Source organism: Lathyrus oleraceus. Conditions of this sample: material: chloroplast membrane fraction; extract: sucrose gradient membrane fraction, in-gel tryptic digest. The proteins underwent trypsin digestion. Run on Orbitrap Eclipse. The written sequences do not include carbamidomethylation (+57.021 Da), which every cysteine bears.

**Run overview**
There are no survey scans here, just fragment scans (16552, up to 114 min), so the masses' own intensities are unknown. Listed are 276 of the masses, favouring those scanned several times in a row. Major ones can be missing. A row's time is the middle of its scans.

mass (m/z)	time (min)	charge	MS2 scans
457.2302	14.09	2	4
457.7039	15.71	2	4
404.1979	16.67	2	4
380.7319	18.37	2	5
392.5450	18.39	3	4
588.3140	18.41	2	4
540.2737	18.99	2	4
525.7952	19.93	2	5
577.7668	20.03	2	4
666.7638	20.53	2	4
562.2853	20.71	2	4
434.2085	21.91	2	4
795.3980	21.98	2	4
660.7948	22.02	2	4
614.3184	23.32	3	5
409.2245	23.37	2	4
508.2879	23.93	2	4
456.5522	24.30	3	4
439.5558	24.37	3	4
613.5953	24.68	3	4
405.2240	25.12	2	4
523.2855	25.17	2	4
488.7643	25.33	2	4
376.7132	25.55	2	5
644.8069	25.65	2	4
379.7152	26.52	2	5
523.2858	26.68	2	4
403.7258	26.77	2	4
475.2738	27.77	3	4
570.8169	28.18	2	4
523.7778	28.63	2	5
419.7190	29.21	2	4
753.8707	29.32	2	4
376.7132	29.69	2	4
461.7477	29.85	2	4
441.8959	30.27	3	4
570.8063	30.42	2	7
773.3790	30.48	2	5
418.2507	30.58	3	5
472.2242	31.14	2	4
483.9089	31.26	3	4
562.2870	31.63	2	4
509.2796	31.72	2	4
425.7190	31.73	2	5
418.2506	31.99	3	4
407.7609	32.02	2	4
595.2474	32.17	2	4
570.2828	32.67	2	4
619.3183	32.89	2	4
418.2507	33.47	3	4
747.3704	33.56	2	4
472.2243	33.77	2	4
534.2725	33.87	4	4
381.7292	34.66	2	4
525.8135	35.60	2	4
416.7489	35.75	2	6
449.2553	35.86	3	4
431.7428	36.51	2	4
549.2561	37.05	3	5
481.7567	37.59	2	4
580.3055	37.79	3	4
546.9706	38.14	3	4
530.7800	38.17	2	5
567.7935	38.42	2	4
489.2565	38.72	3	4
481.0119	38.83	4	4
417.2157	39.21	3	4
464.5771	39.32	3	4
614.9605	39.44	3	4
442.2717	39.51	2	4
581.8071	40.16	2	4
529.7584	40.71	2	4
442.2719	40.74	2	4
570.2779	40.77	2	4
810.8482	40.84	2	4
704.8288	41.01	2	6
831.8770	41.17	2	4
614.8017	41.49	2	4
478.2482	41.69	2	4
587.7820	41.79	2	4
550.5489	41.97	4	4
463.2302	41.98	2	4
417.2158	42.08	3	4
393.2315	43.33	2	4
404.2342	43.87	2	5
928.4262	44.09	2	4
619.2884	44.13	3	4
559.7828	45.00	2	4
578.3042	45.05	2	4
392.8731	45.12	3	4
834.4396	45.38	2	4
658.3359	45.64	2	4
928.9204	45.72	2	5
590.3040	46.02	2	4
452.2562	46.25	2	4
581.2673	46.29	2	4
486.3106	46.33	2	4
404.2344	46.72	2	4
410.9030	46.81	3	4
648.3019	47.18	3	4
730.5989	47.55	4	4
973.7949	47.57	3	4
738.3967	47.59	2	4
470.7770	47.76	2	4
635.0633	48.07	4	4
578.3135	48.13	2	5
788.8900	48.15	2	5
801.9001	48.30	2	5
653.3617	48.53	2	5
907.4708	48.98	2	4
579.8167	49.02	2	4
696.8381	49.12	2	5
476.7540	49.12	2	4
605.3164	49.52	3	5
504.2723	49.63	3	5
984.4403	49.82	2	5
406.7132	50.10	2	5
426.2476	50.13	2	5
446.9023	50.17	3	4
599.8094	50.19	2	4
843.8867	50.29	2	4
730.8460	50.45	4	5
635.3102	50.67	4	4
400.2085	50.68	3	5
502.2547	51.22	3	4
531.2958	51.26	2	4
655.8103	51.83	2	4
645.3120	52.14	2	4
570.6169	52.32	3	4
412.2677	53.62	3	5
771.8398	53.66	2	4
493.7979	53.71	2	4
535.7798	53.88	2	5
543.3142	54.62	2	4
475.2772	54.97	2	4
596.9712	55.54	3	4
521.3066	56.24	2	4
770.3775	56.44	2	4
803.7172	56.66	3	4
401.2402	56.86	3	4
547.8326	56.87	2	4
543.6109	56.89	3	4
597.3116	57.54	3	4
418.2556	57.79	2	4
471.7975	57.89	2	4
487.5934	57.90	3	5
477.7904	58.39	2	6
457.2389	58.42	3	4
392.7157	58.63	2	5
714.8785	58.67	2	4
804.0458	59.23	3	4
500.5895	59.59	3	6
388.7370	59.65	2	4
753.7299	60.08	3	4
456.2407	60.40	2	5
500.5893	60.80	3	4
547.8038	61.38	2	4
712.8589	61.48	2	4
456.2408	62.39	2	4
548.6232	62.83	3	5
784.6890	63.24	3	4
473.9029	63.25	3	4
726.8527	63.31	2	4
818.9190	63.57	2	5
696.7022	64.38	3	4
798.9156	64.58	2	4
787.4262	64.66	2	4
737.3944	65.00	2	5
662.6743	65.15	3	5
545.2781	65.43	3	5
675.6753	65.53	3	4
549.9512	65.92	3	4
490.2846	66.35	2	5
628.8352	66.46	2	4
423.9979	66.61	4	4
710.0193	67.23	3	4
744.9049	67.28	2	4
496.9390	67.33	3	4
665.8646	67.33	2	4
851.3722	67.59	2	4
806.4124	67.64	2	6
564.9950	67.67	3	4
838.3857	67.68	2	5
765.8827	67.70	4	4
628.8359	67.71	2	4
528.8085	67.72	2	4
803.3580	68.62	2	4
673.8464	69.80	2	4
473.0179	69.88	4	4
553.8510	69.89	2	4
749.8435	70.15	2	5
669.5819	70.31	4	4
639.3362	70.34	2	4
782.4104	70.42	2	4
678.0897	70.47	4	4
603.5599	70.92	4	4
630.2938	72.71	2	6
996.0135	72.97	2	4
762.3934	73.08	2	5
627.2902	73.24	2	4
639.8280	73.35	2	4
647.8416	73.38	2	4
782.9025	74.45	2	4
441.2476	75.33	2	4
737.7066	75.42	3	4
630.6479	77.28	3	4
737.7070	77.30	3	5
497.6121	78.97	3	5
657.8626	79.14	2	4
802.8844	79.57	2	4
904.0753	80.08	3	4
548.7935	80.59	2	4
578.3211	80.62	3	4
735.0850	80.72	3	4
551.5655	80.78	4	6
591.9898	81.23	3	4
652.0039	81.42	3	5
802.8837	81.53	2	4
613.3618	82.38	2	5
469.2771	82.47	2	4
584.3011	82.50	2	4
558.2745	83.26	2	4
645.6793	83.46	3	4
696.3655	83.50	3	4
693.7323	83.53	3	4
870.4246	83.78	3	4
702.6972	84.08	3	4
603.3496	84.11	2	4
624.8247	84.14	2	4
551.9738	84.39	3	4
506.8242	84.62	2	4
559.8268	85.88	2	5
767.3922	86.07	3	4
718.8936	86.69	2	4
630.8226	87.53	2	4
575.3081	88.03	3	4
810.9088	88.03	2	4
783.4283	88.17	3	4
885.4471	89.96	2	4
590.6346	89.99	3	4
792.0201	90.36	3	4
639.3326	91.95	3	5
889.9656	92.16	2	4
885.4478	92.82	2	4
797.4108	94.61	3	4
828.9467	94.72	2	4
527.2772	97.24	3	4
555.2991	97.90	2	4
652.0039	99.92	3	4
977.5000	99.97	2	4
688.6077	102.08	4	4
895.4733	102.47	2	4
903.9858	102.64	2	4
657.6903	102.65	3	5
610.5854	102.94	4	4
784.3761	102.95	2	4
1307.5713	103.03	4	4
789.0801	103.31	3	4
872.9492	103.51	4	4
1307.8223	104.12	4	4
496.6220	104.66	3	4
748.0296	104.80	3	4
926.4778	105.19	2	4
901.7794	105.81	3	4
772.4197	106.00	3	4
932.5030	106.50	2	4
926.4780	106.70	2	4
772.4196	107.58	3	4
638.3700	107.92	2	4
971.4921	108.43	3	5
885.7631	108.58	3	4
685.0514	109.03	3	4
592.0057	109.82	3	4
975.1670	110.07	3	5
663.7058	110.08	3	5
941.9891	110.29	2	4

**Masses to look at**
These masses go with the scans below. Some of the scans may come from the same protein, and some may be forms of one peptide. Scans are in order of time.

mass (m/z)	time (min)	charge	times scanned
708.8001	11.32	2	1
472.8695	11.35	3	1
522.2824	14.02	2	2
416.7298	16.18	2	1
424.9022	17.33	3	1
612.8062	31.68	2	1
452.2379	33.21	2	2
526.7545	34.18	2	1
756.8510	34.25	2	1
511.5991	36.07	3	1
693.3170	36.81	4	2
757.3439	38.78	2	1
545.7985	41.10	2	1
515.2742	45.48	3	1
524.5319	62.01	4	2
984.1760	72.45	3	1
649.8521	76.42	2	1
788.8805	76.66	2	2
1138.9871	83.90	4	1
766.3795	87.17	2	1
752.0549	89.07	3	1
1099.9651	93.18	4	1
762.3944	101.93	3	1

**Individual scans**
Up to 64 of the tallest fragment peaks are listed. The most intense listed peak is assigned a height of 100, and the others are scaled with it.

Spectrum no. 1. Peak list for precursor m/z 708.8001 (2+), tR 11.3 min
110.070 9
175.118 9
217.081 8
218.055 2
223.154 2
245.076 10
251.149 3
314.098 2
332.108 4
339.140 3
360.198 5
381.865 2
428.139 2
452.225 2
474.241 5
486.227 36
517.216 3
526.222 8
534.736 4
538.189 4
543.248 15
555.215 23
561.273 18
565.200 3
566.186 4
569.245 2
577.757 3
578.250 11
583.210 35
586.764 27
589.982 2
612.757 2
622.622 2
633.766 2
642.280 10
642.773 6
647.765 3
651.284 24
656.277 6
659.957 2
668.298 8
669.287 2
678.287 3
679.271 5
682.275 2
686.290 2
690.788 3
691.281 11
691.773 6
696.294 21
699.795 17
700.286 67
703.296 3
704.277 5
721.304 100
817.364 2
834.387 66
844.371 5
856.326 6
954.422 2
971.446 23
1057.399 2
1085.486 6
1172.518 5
Best hit: DESNHICSNGQR - almost certain
Source protein: Protein TOC75, chloroplastic (TOC75, Q43715)
Annotated peaks:
| m/z | ion |
|---|---|
| 721.304 | y6 |
| 700.286 | p-NH3++ |
| 834.387 | y7 |
| 486.227 | y8++ |
| 583.210 | b5 |
| 586.764 | y10++ |
| 651.284 | y11++ |
| 555.215 | a5 |
| 971.446 | y8 |
| 696.294 | b6 |
| 561.273 | y5 |
| 699.795 | p-H2O++ |
| 543.248 | y9++ |
| 578.250 | y10-NH3++ |
| 642.280 | y11-H2O++ |
| 245.076 | b2 |
| 110.070 | H immonium |
| 175.118 | y1 |
| 668.298 | a6 |
| 217.081 | a2 |
| 642.773 | y11-NH3++ |
| 856.326 | b7 |
| 1085.486 | y9 |
| 704.277 | y6-NH3 |
| 474.241 | y4 |
| 360.198 | y3 |
| 1172.518 | y10 |
| 679.271 | b6-NH3 |
| 534.736 | y9-NH3++ |
| 566.186 | b5-NH3 |
| 332.108 | b3 |
| 565.200 | b5-H2O |
| 577.757 | y10-H2O++ |
| 339.140 | SNH internal |
| 251.149 | HI internal |
| 678.287 | b6-H2O |
| 703.296 | y6-H2O |
| 314.098 | b3-H2O |
| 1057.399 | b9 |
| 223.154 | HI-CO internal |
| 817.364 | y7-NH3 |
| 428.139 | b4-H2O |
| 452.225 | SNHI internal |
| 954.422 | y8-NH3 |

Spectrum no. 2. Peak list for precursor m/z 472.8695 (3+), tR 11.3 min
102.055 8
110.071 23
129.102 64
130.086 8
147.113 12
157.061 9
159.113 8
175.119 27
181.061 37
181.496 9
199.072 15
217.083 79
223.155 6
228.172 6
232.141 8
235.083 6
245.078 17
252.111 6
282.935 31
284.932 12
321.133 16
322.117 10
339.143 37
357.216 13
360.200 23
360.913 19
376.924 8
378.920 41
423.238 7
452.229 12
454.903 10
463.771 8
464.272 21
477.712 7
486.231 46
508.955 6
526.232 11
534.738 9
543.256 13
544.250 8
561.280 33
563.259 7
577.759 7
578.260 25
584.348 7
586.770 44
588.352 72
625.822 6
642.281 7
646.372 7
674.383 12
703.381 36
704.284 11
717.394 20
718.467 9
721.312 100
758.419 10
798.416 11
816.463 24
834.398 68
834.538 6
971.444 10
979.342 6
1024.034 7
Same neutral mass as scan 1, at another charge and at about the same time. Shared peaks include scan 1's y3, y5, y6, y7, y8, y8++, y9++ and y10++.
Best hit: DESNHICSNGQR - almost certain
Source protein: Protein TOC75, chloroplastic (TOC75, Q43715)
Annotated peaks:
| m/z | ion |
|---|---|
| 721.312 | y6 |
| 217.083 | a2 |
| 834.398 | y7 |
| 486.231 | y8++ |
| 586.770 | y10++ |
| 339.143 | SNH internal |
| 561.280 | y5 |
| 175.119 | y1 |
| 578.260 | y10-NH3++ |
| 110.071 | H immonium |
| 360.200 | y3 |
| 245.078 | b2 |
| 321.133 | SNH-H2O internal |
| 543.256 | y9++ |
| 452.229 | SNHI internal |
| 704.284 | y6-NH3 |
| 971.444 | y8 |
| 534.738 | y9-NH3++ |
| 102.055 | E immonium |
| 544.250 | y5-NH3 |
| 577.759 | y10-H2O++ |
| 642.281 | y11-H2O++ |
| 477.712 | y8-NH3++ |
| 252.111 | NH internal |

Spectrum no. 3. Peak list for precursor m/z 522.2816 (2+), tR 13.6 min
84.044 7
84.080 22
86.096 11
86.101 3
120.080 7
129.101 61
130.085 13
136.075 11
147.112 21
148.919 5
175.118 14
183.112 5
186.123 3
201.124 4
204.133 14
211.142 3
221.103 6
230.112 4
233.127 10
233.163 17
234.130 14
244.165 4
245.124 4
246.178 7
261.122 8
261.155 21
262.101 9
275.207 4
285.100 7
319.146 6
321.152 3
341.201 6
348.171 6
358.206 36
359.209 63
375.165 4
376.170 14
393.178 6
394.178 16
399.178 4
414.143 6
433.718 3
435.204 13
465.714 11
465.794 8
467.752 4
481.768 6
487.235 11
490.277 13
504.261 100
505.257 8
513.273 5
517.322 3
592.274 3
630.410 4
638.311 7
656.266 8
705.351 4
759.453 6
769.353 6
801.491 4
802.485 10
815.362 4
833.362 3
Best hit: M(ox)HEIELKK - highly likely
Source protein: GYF domain-containing protein (KIW84_076767, A0A9D4VXE0)
Annotated peaks:
| m/z | ion |
|---|---|
| 129.101 | y1-H2O |
| 84.080 | K-NH3 immonium |
| 147.112 | y1 |
| 376.170 | b6-H2O++ |
| 130.085 | y1-NH3 |
| 490.277 | p-CH4SO++ |
| 86.096 | L/I immonium |
| 656.266 | b5 |
| 84.044 | E-H2O immonium |
| 285.100 | b2 |
| 221.103 | b2-CH4SO |
| 414.143 | b3 |
| 769.353 | b6 |
| 759.453 | y6 |
| 513.273 | p-H2O++ |
| 630.410 | y5 |
| 275.207 | y2 |
| 705.351 | b6-CH4SO |

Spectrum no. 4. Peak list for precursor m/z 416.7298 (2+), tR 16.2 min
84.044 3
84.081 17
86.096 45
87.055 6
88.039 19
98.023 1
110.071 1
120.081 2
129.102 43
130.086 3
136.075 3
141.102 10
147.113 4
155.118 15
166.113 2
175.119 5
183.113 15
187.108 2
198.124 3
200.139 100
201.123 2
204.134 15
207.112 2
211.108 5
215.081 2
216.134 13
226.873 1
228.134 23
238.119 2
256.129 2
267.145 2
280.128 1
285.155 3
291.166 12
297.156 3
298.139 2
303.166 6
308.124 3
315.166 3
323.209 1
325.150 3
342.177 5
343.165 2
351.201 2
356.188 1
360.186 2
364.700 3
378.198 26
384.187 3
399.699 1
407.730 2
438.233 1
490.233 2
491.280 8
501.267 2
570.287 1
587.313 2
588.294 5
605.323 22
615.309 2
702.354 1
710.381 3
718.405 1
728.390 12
Best hit: NINISSKG - almost certain
Source protein: CGL160/ATPI domain-containing protein (KIW84_073667, A0A9D4ZZC8)
Annotated peaks:
| m/z | ion |
|---|---|
| 200.139 | a2 |
| 86.096 | L/I immonium |
| 378.198 | y4 |
| 228.134 | b2 |
| 605.323 | y6 |
| 84.081 | K-NH3 immonium |
| 204.134 | y2 |
| 183.113 | IS-H2O internal |
| 216.134 | SK internal |
| 291.166 | y3 |
| 491.280 | y5 |
| 87.055 | a1 |
| 303.166 | y6++ |
| 342.177 | b3 |
| 211.108 | b2-NH3 |
| 588.294 | y6-NH3 |
| 325.150 | b3-NH3 |
| 315.166 | NIS internal |
| 297.156 | NIS-H2O internal |
| 198.124 | SK-H2O internal |
| 187.108 | y2-NH3 |
| 201.123 | IS internal |
| 587.313 | y6-H2O |
| 360.186 | y4-H2O |
| 718.405 | y7 |
| 438.233 | b4-NH3 |

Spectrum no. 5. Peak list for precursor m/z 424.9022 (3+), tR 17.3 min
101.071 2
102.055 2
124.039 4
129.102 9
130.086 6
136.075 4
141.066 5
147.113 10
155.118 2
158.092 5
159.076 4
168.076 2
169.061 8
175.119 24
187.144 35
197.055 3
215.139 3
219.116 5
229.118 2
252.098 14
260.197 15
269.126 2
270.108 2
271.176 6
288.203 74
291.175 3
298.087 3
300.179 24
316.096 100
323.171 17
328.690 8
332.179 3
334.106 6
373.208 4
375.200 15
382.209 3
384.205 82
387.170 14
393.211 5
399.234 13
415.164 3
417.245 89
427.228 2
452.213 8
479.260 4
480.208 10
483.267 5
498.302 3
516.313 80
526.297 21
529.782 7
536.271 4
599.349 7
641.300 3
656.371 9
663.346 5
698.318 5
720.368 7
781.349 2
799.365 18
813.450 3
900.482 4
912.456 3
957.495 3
Best hit: TITGSGQRPDLK - highly likely
Source protein: PsbP domain-containing protein 7 (KIW84_064069, A0A9D4WB77)
Annotated peaks:
| m/z | ion |
|---|---|
| 187.144 | a2 |
| 260.197 | y2 |
| 147.113 | y1 |
| 129.102 | y1-H2O |
| 529.782 | y10++ |
| 130.086 | y1-NH3 |
| 373.208 | b4 |
| 900.482 | y8 |
| 479.260 | y9++ |
| 215.139 | b2 |
| 813.450 | y7 |
| 101.071 | Q immonium |
Looks chimeric with: EGM(ox)VELR, 2+, precursor 425.21. Ions: y1 175.119, y2 288.203, b3 334.106, y3 417.245, y4 516.313, y5 663.346, y6 720.368

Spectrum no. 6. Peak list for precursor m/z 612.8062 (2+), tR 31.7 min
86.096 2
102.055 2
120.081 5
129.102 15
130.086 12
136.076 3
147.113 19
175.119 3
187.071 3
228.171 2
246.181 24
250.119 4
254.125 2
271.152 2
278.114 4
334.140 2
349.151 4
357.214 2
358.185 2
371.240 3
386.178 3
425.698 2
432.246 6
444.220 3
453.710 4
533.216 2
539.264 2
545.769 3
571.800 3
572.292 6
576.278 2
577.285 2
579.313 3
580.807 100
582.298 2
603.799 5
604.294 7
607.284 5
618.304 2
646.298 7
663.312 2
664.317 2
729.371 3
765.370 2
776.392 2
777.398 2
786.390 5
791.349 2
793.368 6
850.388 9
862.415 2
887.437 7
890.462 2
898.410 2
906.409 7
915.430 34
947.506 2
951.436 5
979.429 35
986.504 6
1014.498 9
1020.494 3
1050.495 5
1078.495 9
Best hit: NRDM(ox)LFGEVK - almost certain
Source protein: Ycf3-interacting protein 1 (KIW84_043333, A0A9D4XDN6)
Annotated peaks:
| m/z | ion |
|---|---|
| 580.807 | p-CH4SO++ |
| 979.429 | b8 |
| 915.430 | b8-CH4SO |
| 246.181 | y2 |
| 147.113 | y1 |
| 129.102 | y1-H2O |
| 130.086 | y1-NH3 |
| 1014.498 | b9-CH4SO |
| 1078.495 | b9 |
| 850.388 | b7 |
| 646.298 | b5 |
| 604.294 | p-NH3++ |
| 793.368 | b6 |
| 432.246 | y4 |
| 786.390 | b7-CH4SO |
| 951.436 | a8 |
| 120.081 | F immonium |
| 603.799 | p-H2O++ |
| 579.313 | y5 |
| 729.371 | b6-CH4SO |
| 386.178 | b3 |
| 618.304 | a5 |
| 228.171 | y2-H2O |
| 582.298 | b5-CH4SO |
| 102.055 | E immonium |
| 357.214 | y3-H2O |
| 533.216 | b4 |
| 765.370 | a6 |
| 358.185 | a3 |
| 271.152 | b2 |
| 86.096 | L/I immonium |
| 425.698 | b7++ |
| 890.462 | y8-CH4SO |
| 334.140 | FGE internal |
| 254.125 | b2-NH3 |

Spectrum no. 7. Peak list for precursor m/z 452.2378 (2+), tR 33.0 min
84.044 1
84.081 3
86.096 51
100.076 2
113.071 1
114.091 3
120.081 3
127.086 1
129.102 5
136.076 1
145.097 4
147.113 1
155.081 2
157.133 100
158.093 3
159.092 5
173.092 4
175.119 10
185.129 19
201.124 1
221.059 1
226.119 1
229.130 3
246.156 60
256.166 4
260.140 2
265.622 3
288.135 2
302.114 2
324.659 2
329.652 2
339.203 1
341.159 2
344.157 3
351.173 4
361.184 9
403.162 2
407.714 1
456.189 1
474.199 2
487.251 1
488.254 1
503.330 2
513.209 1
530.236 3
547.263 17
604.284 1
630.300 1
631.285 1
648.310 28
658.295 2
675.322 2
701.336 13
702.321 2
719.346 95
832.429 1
Best hit: AIATWDAR - almost certain
Source protein: GYF domain-containing protein (KIW84_076767, A0A9D4VXE0)
Annotated peaks:
| m/z | ion |
|---|---|
| 157.133 | a2 |
| 719.346 | y6 |
| 246.156 | y2 |
| 86.096 | L/I immonium |
| 648.310 | y5 |
| 185.129 | b2 |
| 547.263 | y4 |
| 701.336 | y6-H2O |
| 175.119 | y1 |
| 361.184 | y3 |
| 159.092 | W immonium |
| 351.173 | y6-H2O++ |
| 256.166 | b3 |
| 145.097 | AT-CO internal |
| 173.092 | AT internal |
| 344.157 | y3-NH3 |
| 158.093 | y1-NH3 |
| 530.236 | y4-NH3 |
| 265.622 | y4-NH3++ |
| 229.130 | y2-NH3 |
| 302.114 | WD internal |
| 474.199 | ATWD internal |
| 702.321 | y6-NH3 |
| 403.162 | TWD internal |
| 260.140 | TW-CO internal |
| 288.135 | TW internal |
| 324.659 | y5++ |
| 155.081 | AT-H2O internal |
| 407.714 | y7-H2O++ |
| 630.300 | y5-H2O |
| 339.203 | b4-H2O |
| 631.285 | y5-NH3 |
| 832.429 | y7 |

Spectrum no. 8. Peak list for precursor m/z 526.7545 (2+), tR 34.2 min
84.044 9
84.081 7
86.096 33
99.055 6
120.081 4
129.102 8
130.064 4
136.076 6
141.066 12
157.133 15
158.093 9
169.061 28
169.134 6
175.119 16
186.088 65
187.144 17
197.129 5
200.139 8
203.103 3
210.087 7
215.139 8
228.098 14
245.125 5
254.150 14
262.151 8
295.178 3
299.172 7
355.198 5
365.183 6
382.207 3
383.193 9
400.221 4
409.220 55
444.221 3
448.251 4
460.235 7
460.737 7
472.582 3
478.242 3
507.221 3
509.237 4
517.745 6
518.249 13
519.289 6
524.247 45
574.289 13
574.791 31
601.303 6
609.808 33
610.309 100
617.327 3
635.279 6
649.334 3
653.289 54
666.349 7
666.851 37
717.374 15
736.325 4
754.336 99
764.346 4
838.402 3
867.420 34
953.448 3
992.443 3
Best hit: ANITEN(deam)FSR - almost certain
Source protein: Protein TOC75, chloroplastic (TOC75, Q43715)
Annotated peaks:
| m/z | ion |
|---|---|
| 754.336 | y6 |
| 186.088 | b2 |
| 409.220 | y3 |
| 653.289 | y5 |
| 524.247 | y4 |
| 867.420 | y7 |
| 86.096 | L/I immonium |
| 169.061 | b2-NH3 |
| 187.144 | IT-CO internal |
| 175.119 | y1 |
| 383.193 | b4-NH3 |
| 84.044 | E-H2O immonium |
| 158.093 | a2 |
| 262.151 | y2 |
| 215.139 | IT internal |
| 299.172 | b3 |
| 635.279 | y5-H2O |
| 517.745 | p-H2O++ |
| 197.129 | IT-H2O internal |
| 245.125 | y2-NH3 |
| 736.325 | y6-H2O |
| 120.081 | F immonium |
| 400.221 | b4 |
| 382.207 | b4-H2O |
| 507.221 | y4-NH3 |

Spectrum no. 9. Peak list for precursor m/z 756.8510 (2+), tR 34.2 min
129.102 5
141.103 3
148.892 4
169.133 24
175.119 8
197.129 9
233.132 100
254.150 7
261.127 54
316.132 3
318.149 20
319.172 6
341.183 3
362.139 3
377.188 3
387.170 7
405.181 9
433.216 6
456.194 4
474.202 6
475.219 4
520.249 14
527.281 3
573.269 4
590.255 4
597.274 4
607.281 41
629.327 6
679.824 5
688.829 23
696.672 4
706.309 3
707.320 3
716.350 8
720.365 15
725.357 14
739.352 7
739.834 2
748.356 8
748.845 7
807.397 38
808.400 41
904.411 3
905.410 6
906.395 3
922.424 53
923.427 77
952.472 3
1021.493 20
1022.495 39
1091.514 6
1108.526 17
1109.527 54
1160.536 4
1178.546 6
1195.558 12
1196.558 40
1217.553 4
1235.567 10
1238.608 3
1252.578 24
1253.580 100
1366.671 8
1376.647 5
Best hit: M(ox)LGSSVDSLSSNGSR - almost certain
Source protein: CGL160/ATPI domain-containing protein (KIW84_073667, A0A9D4ZZC8)
Annotated peaks:
| m/z | ion |
|---|---|
| 233.132 | a2 |
| 261.127 | b2 |
| 922.424 | y9 |
| 607.281 | y6 |
| 807.397 | y8 |
| 1252.578 | y13 |
| 318.149 | b3 |
| 1021.493 | y10 |
| 1108.526 | y11 |
| 720.365 | y7 |
| 520.249 | y5 |
| 1195.558 | y12 |
| 405.181 | b4 |
| 197.129 | b2-CH4SO |
| 175.119 | y1 |
| 254.150 | b3-CH4SO |
| 387.170 | b4-H2O |
| 433.216 | y4 |
| 319.172 | y3 |
| 474.202 | b5-H2O |
| 573.269 | b6-H2O |
| 590.255 | y6-NH3 |
| 341.183 | b4-CH4SO |
| 377.188 | a4 |
| 706.309 | b7 |
| 904.411 | y9-H2O |
| 527.281 | b6-CH4SO |

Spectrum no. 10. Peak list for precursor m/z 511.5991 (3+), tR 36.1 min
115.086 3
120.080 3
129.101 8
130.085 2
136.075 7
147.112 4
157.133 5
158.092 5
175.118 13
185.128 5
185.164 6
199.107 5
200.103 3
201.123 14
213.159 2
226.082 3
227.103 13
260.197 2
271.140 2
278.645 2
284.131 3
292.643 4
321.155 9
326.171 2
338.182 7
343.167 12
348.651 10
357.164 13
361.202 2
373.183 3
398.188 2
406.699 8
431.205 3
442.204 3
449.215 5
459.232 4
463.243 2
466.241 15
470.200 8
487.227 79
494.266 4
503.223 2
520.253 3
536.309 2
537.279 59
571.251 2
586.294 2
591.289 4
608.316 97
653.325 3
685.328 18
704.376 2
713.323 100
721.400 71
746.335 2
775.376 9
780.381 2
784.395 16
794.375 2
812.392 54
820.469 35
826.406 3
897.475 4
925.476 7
Best hit: SRENPEVLAAQYR - almost certain
Source protein: CGL160/ATPI domain-containing protein (KIW84_073667, A0A9D4ZZC8)
Annotated peaks:
| m/z | ion |
|---|---|
| 713.323 | b6 |
| 608.316 | y5 |
| 487.227 | b4 |
| 721.400 | y6 |
| 537.279 | y4 |
| 812.392 | b7 |
| 820.469 | y7 |
| 685.328 | a6 |
| 784.395 | a7 |
| 466.241 | y3 |
| 357.164 | b6++ |
| 227.103 | PE internal |
| 175.118 | y1 |
| 348.651 | b6-NH3++ |
| 321.155 | y2-NH3 |
| 470.200 | b4-NH3 |
| 406.699 | b7++ |
| 338.182 | y2 |
| 136.075 | Y immonium |
| 925.476 | b8 |
| 185.164 | VL-CO internal |
| 199.107 | PE-CO internal |
| 157.133 | LA-CO internal |
| 185.128 | LA internal |
| 158.092 | y1-NH3 |
| 449.215 | y3-NH3 |
| 897.475 | a8 |
| 459.232 | a4 |
| 591.289 | y5-NH3 |
| 292.643 | b5++ |
| 520.253 | y4-NH3 |
| 284.131 | b5-NH3++ |
| 200.103 | AQ internal |
| 373.183 | b3 |
| 326.171 | PEV internal |
| 213.159 | VL internal |
| 463.243 | b8++ |
| 794.375 | b7-H2O |
| 361.202 | y6++ |
| 704.376 | y6-NH3 |
| 271.140 | AAQ internal |
| 398.188 | b7-NH3++ |

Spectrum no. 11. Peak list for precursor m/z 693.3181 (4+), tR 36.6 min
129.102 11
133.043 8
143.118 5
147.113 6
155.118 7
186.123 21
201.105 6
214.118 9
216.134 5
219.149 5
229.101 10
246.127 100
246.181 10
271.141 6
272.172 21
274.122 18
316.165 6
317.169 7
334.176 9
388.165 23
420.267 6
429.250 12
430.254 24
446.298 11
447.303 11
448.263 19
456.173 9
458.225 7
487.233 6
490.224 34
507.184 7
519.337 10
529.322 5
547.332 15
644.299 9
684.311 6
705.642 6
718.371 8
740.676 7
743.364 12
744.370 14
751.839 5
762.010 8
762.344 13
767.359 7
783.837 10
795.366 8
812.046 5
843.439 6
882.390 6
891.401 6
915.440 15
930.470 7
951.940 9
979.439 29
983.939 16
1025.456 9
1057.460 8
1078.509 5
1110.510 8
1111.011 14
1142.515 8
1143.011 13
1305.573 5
Best hit: CINVGLMGQSKPVEM(diox)DPDM(ox)SEKEK - less likely / CINVGLM(diox)GQSKPVEMDPDM(ox)SEKEK - less likely
Same sequence; the site is what is uncertain.
Source protein: Protein TOC75, chloroplastic (TOC75, Q43715), if the peptide is right
Annotated peaks (best match):
| m/z | ion |
|---|---|
| 246.127 | a2 |
| 490.224 | y8++ |
| 979.439 | y8 |
| 388.165 | b3 |
| 274.122 | b2 |
| 915.440 | y8-CH4SO |
| 1111.011 | y20-CH4SO++ isotope |
| 762.344 | y20+++ isotope |
| 1143.011 | y20++ isotope |
| 129.102 | y1-H2O |
| 1025.456 | y18-CH4SO++ |
| 133.043 | a1 |
| 1110.510 | y20-CH4SO++ |
| 762.010 | y20+++ |
| 1057.460 | y18++ |
| 1142.515 | y20++ |
| 767.359 | y6 |
| 458.225 | y8-CH4SO++ |
| 271.141 | NVG internal |
| 147.113 | y1 |
| 882.390 | y7 |
| 487.233 | b4 |

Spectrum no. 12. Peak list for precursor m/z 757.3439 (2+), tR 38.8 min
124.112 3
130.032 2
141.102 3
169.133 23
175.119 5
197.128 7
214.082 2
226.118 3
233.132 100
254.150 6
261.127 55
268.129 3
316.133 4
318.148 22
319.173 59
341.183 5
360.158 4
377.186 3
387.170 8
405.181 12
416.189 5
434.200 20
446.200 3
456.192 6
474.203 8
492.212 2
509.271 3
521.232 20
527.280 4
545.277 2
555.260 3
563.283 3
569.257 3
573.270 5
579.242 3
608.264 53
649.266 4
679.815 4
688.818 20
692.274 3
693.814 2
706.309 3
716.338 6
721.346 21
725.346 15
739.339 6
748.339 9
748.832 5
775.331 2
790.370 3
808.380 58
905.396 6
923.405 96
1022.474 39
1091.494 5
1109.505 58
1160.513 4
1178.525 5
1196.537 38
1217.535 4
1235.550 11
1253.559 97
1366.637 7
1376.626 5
Relative to scan 9, this peptide measures about 0.99 Da heavier. The peaks in common include scan 9's b2, b3, b4, b7, y1 and y3. Shifted by that mass: scan 9's y4 to 434.200, y5 to 521.232, y6 to 608.264, y7 to 721.346, y8 to 808.380.
Best hit: M(ox)LGSSVDSLSSN(deam)GSR - almost certain
Source protein: CGL160/ATPI domain-containing protein (KIW84_073667, A0A9D4ZZC8)
Annotated peaks:
| m/z | ion |
|---|---|
| 233.132 | a2 |
| 1253.559 | y13 |
| 923.405 | y9 |
| 319.173 | y3 |
| 1109.505 | y11 |
| 808.380 | y8 |
| 261.127 | b2 |
| 608.264 | y6 |
| 1022.474 | y10 |
| 1196.537 | y12 |
| 318.148 | b3 |
| 721.346 | y7 |
| 434.200 | y4 |
| 521.232 | y5 |
| 725.346 | p-CH4SO++ |
| 405.181 | b4 |
| 1235.550 | y13-H2O |
| 748.339 | p-H2O++ |
| 387.170 | b4-H2O |
| 474.203 | b5-H2O |
| 197.128 | b2-CH4SO |
| 1366.637 | y14 |
| 905.396 | y9-H2O |
| 254.150 | b3-CH4SO |
| 1178.525 | y12-H2O |
| 341.183 | b4-CH4SO |
| 175.119 | y1 |
| 416.189 | y4-H2O |
| 748.832 | p-NH3++ |
| 1091.494 | y11-H2O |
| 573.270 | b6-H2O |
| 527.280 | b6-CH4SO |
| 377.186 | a4 |
| 706.309 | b7 |
| 790.370 | y8-H2O |
| 555.260 | y11++ |
| 775.331 | b8-H2O |
| 492.212 | b5 |

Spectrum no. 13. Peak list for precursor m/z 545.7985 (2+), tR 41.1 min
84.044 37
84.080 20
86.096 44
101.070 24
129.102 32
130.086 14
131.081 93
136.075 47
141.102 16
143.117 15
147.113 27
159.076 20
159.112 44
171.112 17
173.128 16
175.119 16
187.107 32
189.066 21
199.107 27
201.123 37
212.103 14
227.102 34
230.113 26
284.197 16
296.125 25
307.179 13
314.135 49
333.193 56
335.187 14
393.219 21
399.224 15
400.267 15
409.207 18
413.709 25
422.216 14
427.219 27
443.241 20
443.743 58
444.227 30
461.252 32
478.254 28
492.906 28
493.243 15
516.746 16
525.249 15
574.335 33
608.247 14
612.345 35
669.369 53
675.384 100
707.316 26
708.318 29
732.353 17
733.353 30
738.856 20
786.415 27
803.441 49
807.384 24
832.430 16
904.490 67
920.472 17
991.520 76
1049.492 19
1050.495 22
Best hit: VSTQTLQWK - almost certain
Source protein: DNA-directed RNA polymerase subunit alpha (rpoA, P13911)
Annotated peaks:
| m/z | ion |
|---|---|
| 675.384 | y5 |
| 991.520 | y8 |
| 904.490 | y7 |
| 443.743 | y7-H2O++ |
| 333.193 | y2 |
| 803.441 | y6 |
| 159.112 | a2 |
| 86.096 | L/I immonium |
| 84.044 | Q-NH3 immonium |
| 574.335 | y4 |
| 129.102 | y1-H2O |
| 461.252 | y3 |
| 187.107 | b2 |
| 444.227 | y3-NH3 |
| 147.113 | y1 |
| 786.415 | y6-NH3 |
| 101.070 | Q immonium |
| 393.219 | y6-H2O++ |
| 84.080 | K-NH3 immonium |
| 443.241 | y3-H2O |
| 130.086 | y1-NH3 |

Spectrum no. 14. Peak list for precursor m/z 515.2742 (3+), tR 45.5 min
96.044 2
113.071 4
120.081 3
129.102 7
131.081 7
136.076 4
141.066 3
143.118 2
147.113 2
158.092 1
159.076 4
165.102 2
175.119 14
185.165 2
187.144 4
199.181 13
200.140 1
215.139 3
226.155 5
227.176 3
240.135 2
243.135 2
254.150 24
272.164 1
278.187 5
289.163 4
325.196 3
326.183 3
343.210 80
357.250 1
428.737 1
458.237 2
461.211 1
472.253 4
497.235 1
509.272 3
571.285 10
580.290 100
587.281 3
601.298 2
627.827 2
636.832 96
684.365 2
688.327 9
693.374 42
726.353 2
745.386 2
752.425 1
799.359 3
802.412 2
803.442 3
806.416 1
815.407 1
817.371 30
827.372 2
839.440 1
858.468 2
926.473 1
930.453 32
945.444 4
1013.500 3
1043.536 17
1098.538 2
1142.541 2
Best hit: GTLIESSLREDPAR - almost certain
Source protein: PsbP domain-containing protein 7 (KIW84_064069, A0A9D4WB77)
Annotated peaks:
| m/z | ion |
|---|---|
| 580.290 | y10++ |
| 636.832 | y11++ |
| 343.210 | y3 |
| 693.374 | y12++ |
| 254.150 | b3-H2O |
| 175.119 | y1 |
| 199.181 | LI-CO internal |
| 571.285 | y10-H2O++ |
| 131.081 | a2 |
| 159.076 | b2 |
| 472.253 | y8++ |
| 187.144 | TL-CO internal |
| 509.272 | p-H2O+++ |
| 215.139 | TL internal |
| 141.066 | b2-H2O |
| 326.183 | y3-NH3 |
| 1013.500 | y9-NH3 |
| 227.176 | LI internal |
| 587.281 | y5 |
| 243.135 | IE internal |
| 726.353 | y6-NH3 |
| 458.237 | y4 |
| 1142.541 | y10-NH3 |
| 627.827 | y11-H2O++ |
| 684.365 | y12-H2O++ |
| 926.473 | y8-NH3 |
| 272.164 | b3 |
| 158.092 | y1-NH3 |
| 428.737 | y7++ |
| 839.440 | y7-NH3 |

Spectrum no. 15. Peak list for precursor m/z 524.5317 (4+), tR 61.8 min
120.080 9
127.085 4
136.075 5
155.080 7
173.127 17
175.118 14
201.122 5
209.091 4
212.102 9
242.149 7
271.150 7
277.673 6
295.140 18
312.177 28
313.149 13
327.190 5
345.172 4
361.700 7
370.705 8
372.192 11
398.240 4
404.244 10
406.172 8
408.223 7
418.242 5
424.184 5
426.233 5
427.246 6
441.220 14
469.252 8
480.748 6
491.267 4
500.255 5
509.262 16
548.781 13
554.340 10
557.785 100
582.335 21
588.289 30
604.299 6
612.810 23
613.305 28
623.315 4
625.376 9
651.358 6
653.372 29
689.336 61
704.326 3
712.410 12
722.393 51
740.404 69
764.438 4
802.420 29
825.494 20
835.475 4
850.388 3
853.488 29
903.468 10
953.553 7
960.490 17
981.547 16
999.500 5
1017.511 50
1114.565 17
Best hit: GGRPTLASLQPGGTITFEHR - almost certain
Source protein: Protein TOC75, chloroplastic (TOC75, Q43715)
Annotated peaks:
| m/z | ion |
|---|---|
| 557.785 | y10++ |
| 740.404 | b8 |
| 689.336 | y5 |
| 722.393 | b8-H2O |
| 1017.511 | y9 |
| 588.289 | y4 |
| 853.488 | b9 |
| 653.372 | b7 |
| 802.420 | y6 |
| 312.177 | y2 |
| 613.305 | y11-NH3++ |
| 612.810 | y11-H2O++ |
| 582.335 | b6 |
| 825.494 | a9 |
| 960.490 | y8 |
| 1114.565 | y10 |
| 173.127 | SL-CO internal |
| 509.262 | y9++ |
| 981.547 | b10 |
| 175.118 | y1 |
| 441.220 | y3 |
| 313.149 | PGGT internal |
| 548.781 | y10-H2O++ |
| 712.410 | a8 |
| 372.192 | y10+++ |
| 554.340 | a6 |
| 903.468 | y7 |
| 212.102 | PGG internal |
| 625.376 | a7 |
| 120.080 | F immonium |
| 469.252 | b5 |
| 370.705 | b8++ |
| 271.150 | b3 |
| 155.080 | PG internal |
| 242.149 | LQ internal |
| 361.700 | b8-H2O++ |
| 953.553 | a10 |
| 427.246 | b9++ |
| 480.748 | y8++ |
| 201.122 | SL internal |
| 418.242 | b9-H2O++ |
| 327.190 | b7++ |
| 426.233 | SLQP internal |
| 500.255 | y9-H2O++ |
| 999.500 | y9-H2O |
| 345.172 | y5++ |
| 127.085 | PG-CO internal |
| 835.475 | b9-H2O |

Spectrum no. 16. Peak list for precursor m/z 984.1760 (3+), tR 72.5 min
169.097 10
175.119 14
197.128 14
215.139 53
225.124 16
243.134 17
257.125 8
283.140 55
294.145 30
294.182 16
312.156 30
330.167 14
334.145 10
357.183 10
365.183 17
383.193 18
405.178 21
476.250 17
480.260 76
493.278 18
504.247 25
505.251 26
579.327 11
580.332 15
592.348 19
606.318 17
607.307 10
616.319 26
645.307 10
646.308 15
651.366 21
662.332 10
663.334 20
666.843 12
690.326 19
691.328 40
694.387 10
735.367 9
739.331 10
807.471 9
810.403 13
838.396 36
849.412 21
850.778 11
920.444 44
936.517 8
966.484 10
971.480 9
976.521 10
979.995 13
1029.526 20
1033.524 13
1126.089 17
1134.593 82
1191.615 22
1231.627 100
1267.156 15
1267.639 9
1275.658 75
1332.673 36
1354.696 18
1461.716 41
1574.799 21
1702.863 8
Best hit: ELSAPANPIVQQQIETPTIANESESKR - almost certain
Source protein: CGL160/ATPI domain-containing protein (KIW84_073667, A0A9D4ZZC8)
Annotated peaks:
| m/z | ion |
|---|---|
| 1231.627 | y11 |
| 1275.658 | y23++ |
| 283.140 | PAN internal |
| 215.139 | a2 |
| 920.444 | y8 |
| 1461.716 | y13 |
| 1332.673 | y12 |
| 312.156 | b3-H2O |
| 616.319 | y11++ |
| 1191.615 | y21++ |
| 1574.799 | y14 |
| 849.412 | y7 |
| 1029.526 | y18++ |
| 592.348 | PANPIV internal |
| 493.278 | PANPI internal |
| 383.193 | b4-H2O |
| 1354.696 | y25++ |
| 1126.089 | y20-NH3++ |
| 243.134 | b2 |
| 606.318 | y5 |
| 225.124 | b2-H2O |
| 1267.156 | y23-NH3++ |
| 175.119 | y1 |
| 330.167 | b3 |
| 1033.524 | y9 |
| 979.995 | y17++ |
| 666.843 | y12++ |
| 694.387 | PIVQQQ internal |
| 169.097 | AP internal |
| 607.307 | y11-H2O++ |
| 971.480 | y17-NH3++ |
| 735.367 | y6 |
| 1702.863 | y15 |
| 257.125 | QQ internal |

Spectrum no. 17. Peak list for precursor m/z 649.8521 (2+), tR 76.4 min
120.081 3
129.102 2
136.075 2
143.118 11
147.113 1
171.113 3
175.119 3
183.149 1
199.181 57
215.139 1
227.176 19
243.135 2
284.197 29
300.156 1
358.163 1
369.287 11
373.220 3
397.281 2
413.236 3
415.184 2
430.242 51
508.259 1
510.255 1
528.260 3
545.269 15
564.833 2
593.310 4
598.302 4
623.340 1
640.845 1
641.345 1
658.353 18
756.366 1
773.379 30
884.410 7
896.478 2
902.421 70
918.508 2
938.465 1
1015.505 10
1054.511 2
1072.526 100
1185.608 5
Best hit: LLGIEDLDGPTR - almost certain
Source protein: Ycf3-interacting protein 1 (KIW84_043333, A0A9D4XDN6)
Annotated peaks:
| m/z | ion |
|---|---|
| 1072.526 | y10 |
| 902.421 | y8 |
| 199.181 | a2 |
| 430.242 | y4 |
| 773.379 | y7 |
| 284.197 | b3 |
| 227.176 | b2 |
| 658.353 | y6 |
| 545.269 | y5 |
| 369.287 | a4 |
| 143.118 | LG-CO internal |
| 1015.505 | y9 |
| 884.410 | y8-H2O |
| 1185.608 | y11 |
| 593.310 | y11++ |
| 175.119 | y1 |
| 171.113 | LG internal |
| 373.220 | y3 |
| 1054.511 | y10-H2O |
| 397.281 | b4 |
| 415.184 | GIED internal |
| 243.135 | IE internal |
| 641.345 | b6 |
| 358.163 | IED internal |
| 300.156 | GIE internal |
| 508.259 | y9++ |
| 640.845 | p-H2O++ |
| 623.340 | b6-H2O |
| 215.139 | IE-CO internal |

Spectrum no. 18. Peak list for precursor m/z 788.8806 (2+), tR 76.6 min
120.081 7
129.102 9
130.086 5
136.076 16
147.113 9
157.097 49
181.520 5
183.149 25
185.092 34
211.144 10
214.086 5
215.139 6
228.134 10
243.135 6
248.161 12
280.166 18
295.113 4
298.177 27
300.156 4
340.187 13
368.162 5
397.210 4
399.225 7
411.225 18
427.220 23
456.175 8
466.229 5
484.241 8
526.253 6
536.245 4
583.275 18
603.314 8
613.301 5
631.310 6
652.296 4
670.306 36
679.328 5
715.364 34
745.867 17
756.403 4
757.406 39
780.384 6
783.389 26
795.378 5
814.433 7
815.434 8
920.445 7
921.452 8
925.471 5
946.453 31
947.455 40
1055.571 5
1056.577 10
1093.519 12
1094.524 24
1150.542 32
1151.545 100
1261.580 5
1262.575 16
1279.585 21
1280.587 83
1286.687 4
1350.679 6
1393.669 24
Best hit: SPIEGFYLSGDYTK - almost certain
Source protein: Phytoene dehydrogenase (KIW84_052927, A0A9D4WQ12)
Annotated peaks:
| m/z | ion |
|---|---|
| 157.097 | a2 |
| 670.306 | y6 |
| 185.092 | b2 |
| 1150.542 | y10 |
| 946.453 | y8 |
| 298.177 | b3 |
| 783.389 | y7 |
| 183.149 | PI-CO internal |
| 427.220 | b4 |
| 1279.585 | y11 |
| 583.275 | y5 |
| 280.166 | b3-H2O |
| 411.225 | y3 |
| 136.076 | Y immonium |
| 340.187 | PIE internal |
| 248.161 | y2 |
| 1093.519 | y9 |
| 211.144 | PI internal |
| 147.113 | y1 |
| 129.102 | y1-H2O |
| 603.314 | a6 |
| 484.241 | b5 |
| 399.225 | a4 |
| 120.081 | F immonium |
| 631.310 | b6 |
| 243.135 | IE internal |
| 215.139 | IE-CO internal |
| 526.253 | y4 |
| 368.162 | GFY internal |
| 130.086 | y1-NH3 |
| 1261.580 | y11-H2O |
| 466.229 | b5-H2O |
| 613.301 | b6-H2O |
| 652.296 | y6-H2O |
| 397.210 | PIEG internal |
| 300.156 | IEG internal |

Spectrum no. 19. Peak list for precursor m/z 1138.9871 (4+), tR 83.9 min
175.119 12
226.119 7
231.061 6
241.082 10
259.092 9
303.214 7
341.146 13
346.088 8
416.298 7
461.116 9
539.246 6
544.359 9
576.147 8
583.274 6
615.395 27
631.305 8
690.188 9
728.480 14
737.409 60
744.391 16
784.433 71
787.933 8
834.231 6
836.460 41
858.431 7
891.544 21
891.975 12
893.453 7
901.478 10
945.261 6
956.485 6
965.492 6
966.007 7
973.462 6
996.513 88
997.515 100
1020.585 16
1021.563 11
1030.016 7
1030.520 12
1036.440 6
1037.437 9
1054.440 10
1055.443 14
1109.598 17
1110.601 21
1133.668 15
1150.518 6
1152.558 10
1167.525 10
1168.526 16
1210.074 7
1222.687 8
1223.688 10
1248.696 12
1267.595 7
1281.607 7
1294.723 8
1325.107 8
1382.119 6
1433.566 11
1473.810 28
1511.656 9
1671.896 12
Best hit: VSSTQQLNDDDDDVEEDDDDDEEEEPTPQDLEYIAQIKR - almost certain
Source protein: Ycf3-interacting protein 1 (KIW84_043333, A0A9D4XDN6)
Annotated peaks:
| m/z | ion |
|---|---|
| 737.409 | y12++ |
| 836.460 | y14++ |
| 1473.810 | y12 |
| 615.395 | y5 |
| 891.544 | y7 |
| 744.391 | b7 |
| 1020.585 | y8 |
| 1133.668 | y9 |
| 728.480 | y6 |
| 341.146 | PQD internal |
| 175.119 | y1 |
| 891.975 | y15-H2O++ |
| 1248.696 | y10 |
| 1671.896 | y14 |
| 1030.520 | y17++ isotope |
| 1433.566 | b13 |
| 461.116 | DDDD internal |
| 544.359 | y4 |
| 631.305 | b6 |
| 787.933 | y13++ |
| 346.088 | DDD internal |
| 1030.016 | y17++ |
| 303.214 | y2 |
| 858.431 | b8 |
| 416.298 | y3 |
| 965.492 | y16++ |
| 956.485 | y16-H2O++ |
| 583.274 | PQDLE internal |
| 539.246 | PTPQD internal |
| 1382.119 | y23++ |
| 973.462 | b9 |
Looks chimeric with: ELTEAYM(ox)EALIPDPSPTNIR, 2+, precursor 1138.56. Ions: y7 784.433, y9 996.513, b9 1054.440, y10 1109.598, b10 1167.525, y11 1222.687

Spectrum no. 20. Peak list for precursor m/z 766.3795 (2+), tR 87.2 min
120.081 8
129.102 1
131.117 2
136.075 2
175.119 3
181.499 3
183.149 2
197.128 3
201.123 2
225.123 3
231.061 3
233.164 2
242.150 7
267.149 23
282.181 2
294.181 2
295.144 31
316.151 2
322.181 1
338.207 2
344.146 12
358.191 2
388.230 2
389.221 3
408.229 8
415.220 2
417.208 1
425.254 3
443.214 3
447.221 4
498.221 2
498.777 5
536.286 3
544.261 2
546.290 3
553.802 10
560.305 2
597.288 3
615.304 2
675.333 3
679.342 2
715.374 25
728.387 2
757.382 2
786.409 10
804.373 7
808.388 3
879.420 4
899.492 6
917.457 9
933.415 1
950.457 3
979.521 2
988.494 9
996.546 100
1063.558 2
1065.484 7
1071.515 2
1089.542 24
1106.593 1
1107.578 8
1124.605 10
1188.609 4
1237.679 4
Best hit: DDLVTALEEVNEGK - almost certain
Source protein: Ycf3-interacting protein 1 (KIW84_043333, A0A9D4XDN6)
Annotated peaks:
| m/z | ion |
|---|---|
| 1089.542 | y10 |
| 344.146 | b3 |
| 917.457 | y8 |
| 988.494 | y9 |
| 804.373 | y7 |
| 447.221 | y4 |
| 1188.609 | y11 |
| 231.061 | b2 |
| 546.290 | y5 |
| 675.333 | y6 |
| 443.214 | b4 |
| 597.288 | b6-H2O |
| 316.151 | a3 |
| 544.261 | b5 |
| 615.304 | b6 |
| 415.220 | a4 |
| 728.387 | b7 |
| 129.102 | y1-H2O |
Looks chimeric with: FFIQPLAPTEAAAR, 2+, precursor 766.42. Ions: y1 175.119, b2 295.144, y4 388.230, b3 408.229, b4 536.286, y7 715.374, y8 786.409, y9 899.492, y10 996.546, y11 1124.605

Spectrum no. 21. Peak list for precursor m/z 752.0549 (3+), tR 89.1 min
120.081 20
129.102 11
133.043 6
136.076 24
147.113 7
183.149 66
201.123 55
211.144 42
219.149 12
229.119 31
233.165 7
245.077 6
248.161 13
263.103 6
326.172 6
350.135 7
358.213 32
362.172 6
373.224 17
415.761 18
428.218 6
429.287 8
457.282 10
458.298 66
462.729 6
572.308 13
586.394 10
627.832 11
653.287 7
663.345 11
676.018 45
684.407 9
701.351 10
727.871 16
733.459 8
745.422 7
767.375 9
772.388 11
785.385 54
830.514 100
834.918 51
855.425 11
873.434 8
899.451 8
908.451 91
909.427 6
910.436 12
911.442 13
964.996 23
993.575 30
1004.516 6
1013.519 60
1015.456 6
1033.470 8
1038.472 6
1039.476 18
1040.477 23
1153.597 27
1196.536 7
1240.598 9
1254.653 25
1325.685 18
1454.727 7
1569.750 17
Best hit: VEPLFVDEATCYPFKPLTK - almost certain
Source protein: DUF220 domain-containing protein (KIW84_043673, A0A9D4XIY8)
Annotated peaks:
| m/z | ion |
|---|---|
| 830.514 | y7 |
| 908.451 | y15++ |
| 183.149 | PL-CO internal |
| 458.298 | y4 |
| 1013.519 | y17++ |
| 201.123 | a2 |
| 785.385 | y13++ |
| 834.918 | y14++ |
| 676.018 | y17+++ |
| 211.144 | PL internal |
| 358.213 | PLF internal |
| 229.119 | b2 |
| 993.575 | y8 |
| 1153.597 | y9 |
| 1254.653 | y10 |
| 136.076 | Y immonium |
| 964.996 | y16++ |
| 120.081 | F immonium |
| 415.761 | y7++ |
| 1325.685 | y11 |
| 373.224 | PFK internal |
| 1569.750 | y13 |
| 727.871 | y12++ |
| 572.308 | PLFVD internal |
| 248.161 | y2 |
| 911.442 | b8-H2O |
| 627.832 | y10++ |
| 663.345 | y11++ |
| 129.102 | y1-H2O |
| 586.394 | y5 |
| 701.351 | PLFVDE internal |
| 457.282 | PLFV internal |
| 684.407 | PFKPLT internal |
| 899.451 | y15-H2O++ |
| 733.459 | y6 |
| 1454.727 | y12 |
| 147.113 | y1 |
| 362.172 | FVD internal |
| 245.077 | DE internal |
| 1004.516 | y17-H2O++ |
| 133.043 | C(cam) immonium |
| 326.172 | b3 |

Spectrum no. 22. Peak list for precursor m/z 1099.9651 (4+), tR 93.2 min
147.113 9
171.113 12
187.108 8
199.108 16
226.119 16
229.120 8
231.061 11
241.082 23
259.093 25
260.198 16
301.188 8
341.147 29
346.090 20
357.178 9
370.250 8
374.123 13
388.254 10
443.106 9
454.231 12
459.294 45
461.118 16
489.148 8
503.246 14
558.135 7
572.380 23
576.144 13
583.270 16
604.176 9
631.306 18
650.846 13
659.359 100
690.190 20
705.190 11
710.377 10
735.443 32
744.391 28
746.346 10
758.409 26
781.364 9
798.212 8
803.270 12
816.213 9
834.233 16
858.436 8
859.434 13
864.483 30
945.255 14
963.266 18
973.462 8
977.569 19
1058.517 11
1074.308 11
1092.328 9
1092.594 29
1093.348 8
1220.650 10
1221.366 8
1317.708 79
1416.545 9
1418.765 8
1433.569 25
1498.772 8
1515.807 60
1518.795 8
Against scan 19, this peptide measures about 156.09 Da lighter. Shared peaks include scan 19's b6, b7, b8, b9 and b13. Shifted by that mass: scan 19's y6 to 572.380 (y5 here), y7 to 735.443 (y6 here), y8 to 864.483 (y7 here), y9 to 977.569 (y8 here), y10 to 1092.594 (y9 here).
Best hit: VSSTQQLNDDDDDVEEDDDDDEEEEPTPQDLEYIAQIK - almost certain
Source protein: Ycf3-interacting protein 1 (KIW84_043333, A0A9D4XDN6)
Annotated peaks:
| m/z | ion |
|---|---|
| 659.359 | y11++ |
| 1317.708 | y11 |
| 1515.807 | y13 |
| 459.294 | y4 |
| 735.443 | y6 |
| 864.483 | y7 |
| 1092.594 | y9 |
| 341.147 | PQD internal |
| 744.391 | b7 |
| 758.409 | y13++ |
| 1433.569 | b13 |
| 259.093 | EE internal |
| 241.082 | EE-H2O internal |
| 572.380 | y5 |
| 346.090 | DDD internal |
| 977.569 | y8 |
| 631.306 | b6 |
| 461.118 | DDDD internal |
| 260.198 | y2 |
| 226.119 | PQ internal |
| 199.108 | PT internal |
| 583.270 | PQDLE internal |
| 503.246 | b5 |
| 650.846 | y11-NH3++ |
| 374.123 | EED internal |
| 454.231 | PQDL internal |
| 171.113 | PT-CO internal |
| 231.061 | DD internal |
| 388.254 | y3 |
| 1220.650 | y10 |
| 1416.545 | b13-NH3 |
| 147.113 | y1 |
| 357.178 | b4-H2O |
| 187.108 | b2 |
| 229.120 | VE internal |
| 1498.772 | y13-NH3 |
| 1418.765 | y12 |
| 973.462 | b9 |
| 489.148 | EEDD internal |
| 858.436 | b8 |

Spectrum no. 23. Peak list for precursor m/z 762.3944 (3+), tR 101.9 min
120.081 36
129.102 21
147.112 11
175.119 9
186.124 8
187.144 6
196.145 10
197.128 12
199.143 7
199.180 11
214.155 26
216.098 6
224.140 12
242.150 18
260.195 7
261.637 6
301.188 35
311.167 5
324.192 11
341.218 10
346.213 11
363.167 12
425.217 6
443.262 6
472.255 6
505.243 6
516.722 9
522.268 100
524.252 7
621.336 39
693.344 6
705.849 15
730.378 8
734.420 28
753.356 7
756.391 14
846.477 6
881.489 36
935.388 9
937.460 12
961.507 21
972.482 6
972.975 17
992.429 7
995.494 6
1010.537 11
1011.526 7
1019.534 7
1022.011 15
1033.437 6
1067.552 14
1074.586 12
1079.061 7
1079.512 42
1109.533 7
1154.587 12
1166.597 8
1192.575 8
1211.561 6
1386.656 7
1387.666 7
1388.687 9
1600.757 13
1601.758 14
Best hit: no confident match
Several fragments fit a peptide of similar m/z: QLVASGKPDSFSGEFLVPSYR, 3+, precursor 762.06. Ions: y1 175.119, b2 242.150, b3 341.218, y3 425.217, y4 522.268, y5 621.336, y6 734.420, y7 881.489, y8 1010.537, y9 1067.552, y10 1154.587, y12 1388.687, y14 1600.757

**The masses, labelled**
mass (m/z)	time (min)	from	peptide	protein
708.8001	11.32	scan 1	DESNHICSNGQR	TOC75
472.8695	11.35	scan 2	DESNHICSNGQR	TOC75
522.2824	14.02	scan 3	M(ox)HEIELKK	GYF domain-containing protein (A0A9D4VXE0)
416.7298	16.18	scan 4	NINISSKG	CGL160/ATPI domain-containing protein (A0A9D4ZZC8)
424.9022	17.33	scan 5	TITGSGQRPDLK	PsbP domain-containing protein 7 (A0A9D4WB77)
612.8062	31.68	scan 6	NRDM(ox)LFGEVK	Ycf3-interacting protein 1 (A0A9D4XDN6)
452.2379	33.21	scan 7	AIATWDAR	GYF domain-containing protein (A0A9D4VXE0)
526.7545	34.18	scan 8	ANITEN(deam)FSR	TOC75
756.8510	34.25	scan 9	M(ox)LGSSVDSLSSNGSR	CGL160/ATPI domain-containing protein (A0A9D4ZZC8)
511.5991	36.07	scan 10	SRENPEVLAAQYR	CGL160/ATPI domain-containing protein (A0A9D4ZZC8)
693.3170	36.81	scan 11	CINVGLMGQSKPVEM(diox)DPDM(ox)SEKEK (only a guess)	TOC75, if the peptide is right
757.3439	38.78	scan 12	M(ox)LGSSVDSLSSN(deam)GSR	CGL160/ATPI domain-containing protein (A0A9D4ZZC8)
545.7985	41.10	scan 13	VSTQTLQWK	rpoA
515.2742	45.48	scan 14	GTLIESSLREDPAR	PsbP domain-containing protein 7 (A0A9D4WB77)
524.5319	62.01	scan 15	GGRPTLASLQPGGTITFEHR	TOC75
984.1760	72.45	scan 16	ELSAPANPIVQQQIETPTIANESESKR	CGL160/ATPI domain-containing protein (A0A9D4ZZC8)
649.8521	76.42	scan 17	LLGIEDLDGPTR	Ycf3-interacting protein 1 (A0A9D4XDN6)
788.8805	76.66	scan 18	SPIEGFYLSGDYTK	Phytoene dehydrogenase (A0A9D4WQ12)
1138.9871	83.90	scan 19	VSSTQQLNDDDDDVEEDDDDDEEEEPTPQDLEYIAQIKR	Ycf3-interacting protein 1 (A0A9D4XDN6)
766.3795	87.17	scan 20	DDLVTALEEVNEGK	Ycf3-interacting protein 1 (A0A9D4XDN6)
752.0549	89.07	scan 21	VEPLFVDEATCYPFKPLTK	DUF220 domain-containing protein (A0A9D4XIY8)
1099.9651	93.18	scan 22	VSSTQQLNDDDDDVEEDDDDDEEEEPTPQDLEYIAQIK	Ycf3-interacting protein 1 (A0A9D4XDN6)
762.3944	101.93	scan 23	unknown	-

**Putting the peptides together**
- Scans 1, 2, 8 and 15: 3 peptides of Protein TOC75, chloroplastic (TOC75, Q43715). These scans cover residues 457-476, 558-566 and 583-594 of its 809 residues. Scan 11 may belong here too.
- Scans 3 and 7: 2 peptides of GYF domain-containing protein (KIW84_076767, A0A9D4VXE0). These scans cover residues 175-182 and 326-333 of its 544 residues.
- Scans 4, 9, 10, 12 and 16: 4 peptides of CGL160/ATPI domain-containing protein (KIW84_073667, A0A9D4ZZC8). These scans cover residues 128-154, 190-202, 252-266 and 336-343 of its 343 residues.
- Scans 5 and 14: 2 peptides of PsbP domain-containing protein 7 (KIW84_064069, A0A9D4WB77). These scans cover residues 195-220 of its 281 residues.
- Scans 6, 17, 19, 20 and 22: 5 peptides of Ycf3-interacting protein 1 (KIW84_043333, A0A9D4XDN6). These scans cover residues 75-113, 121-130 and 146-171 of its 277 residues.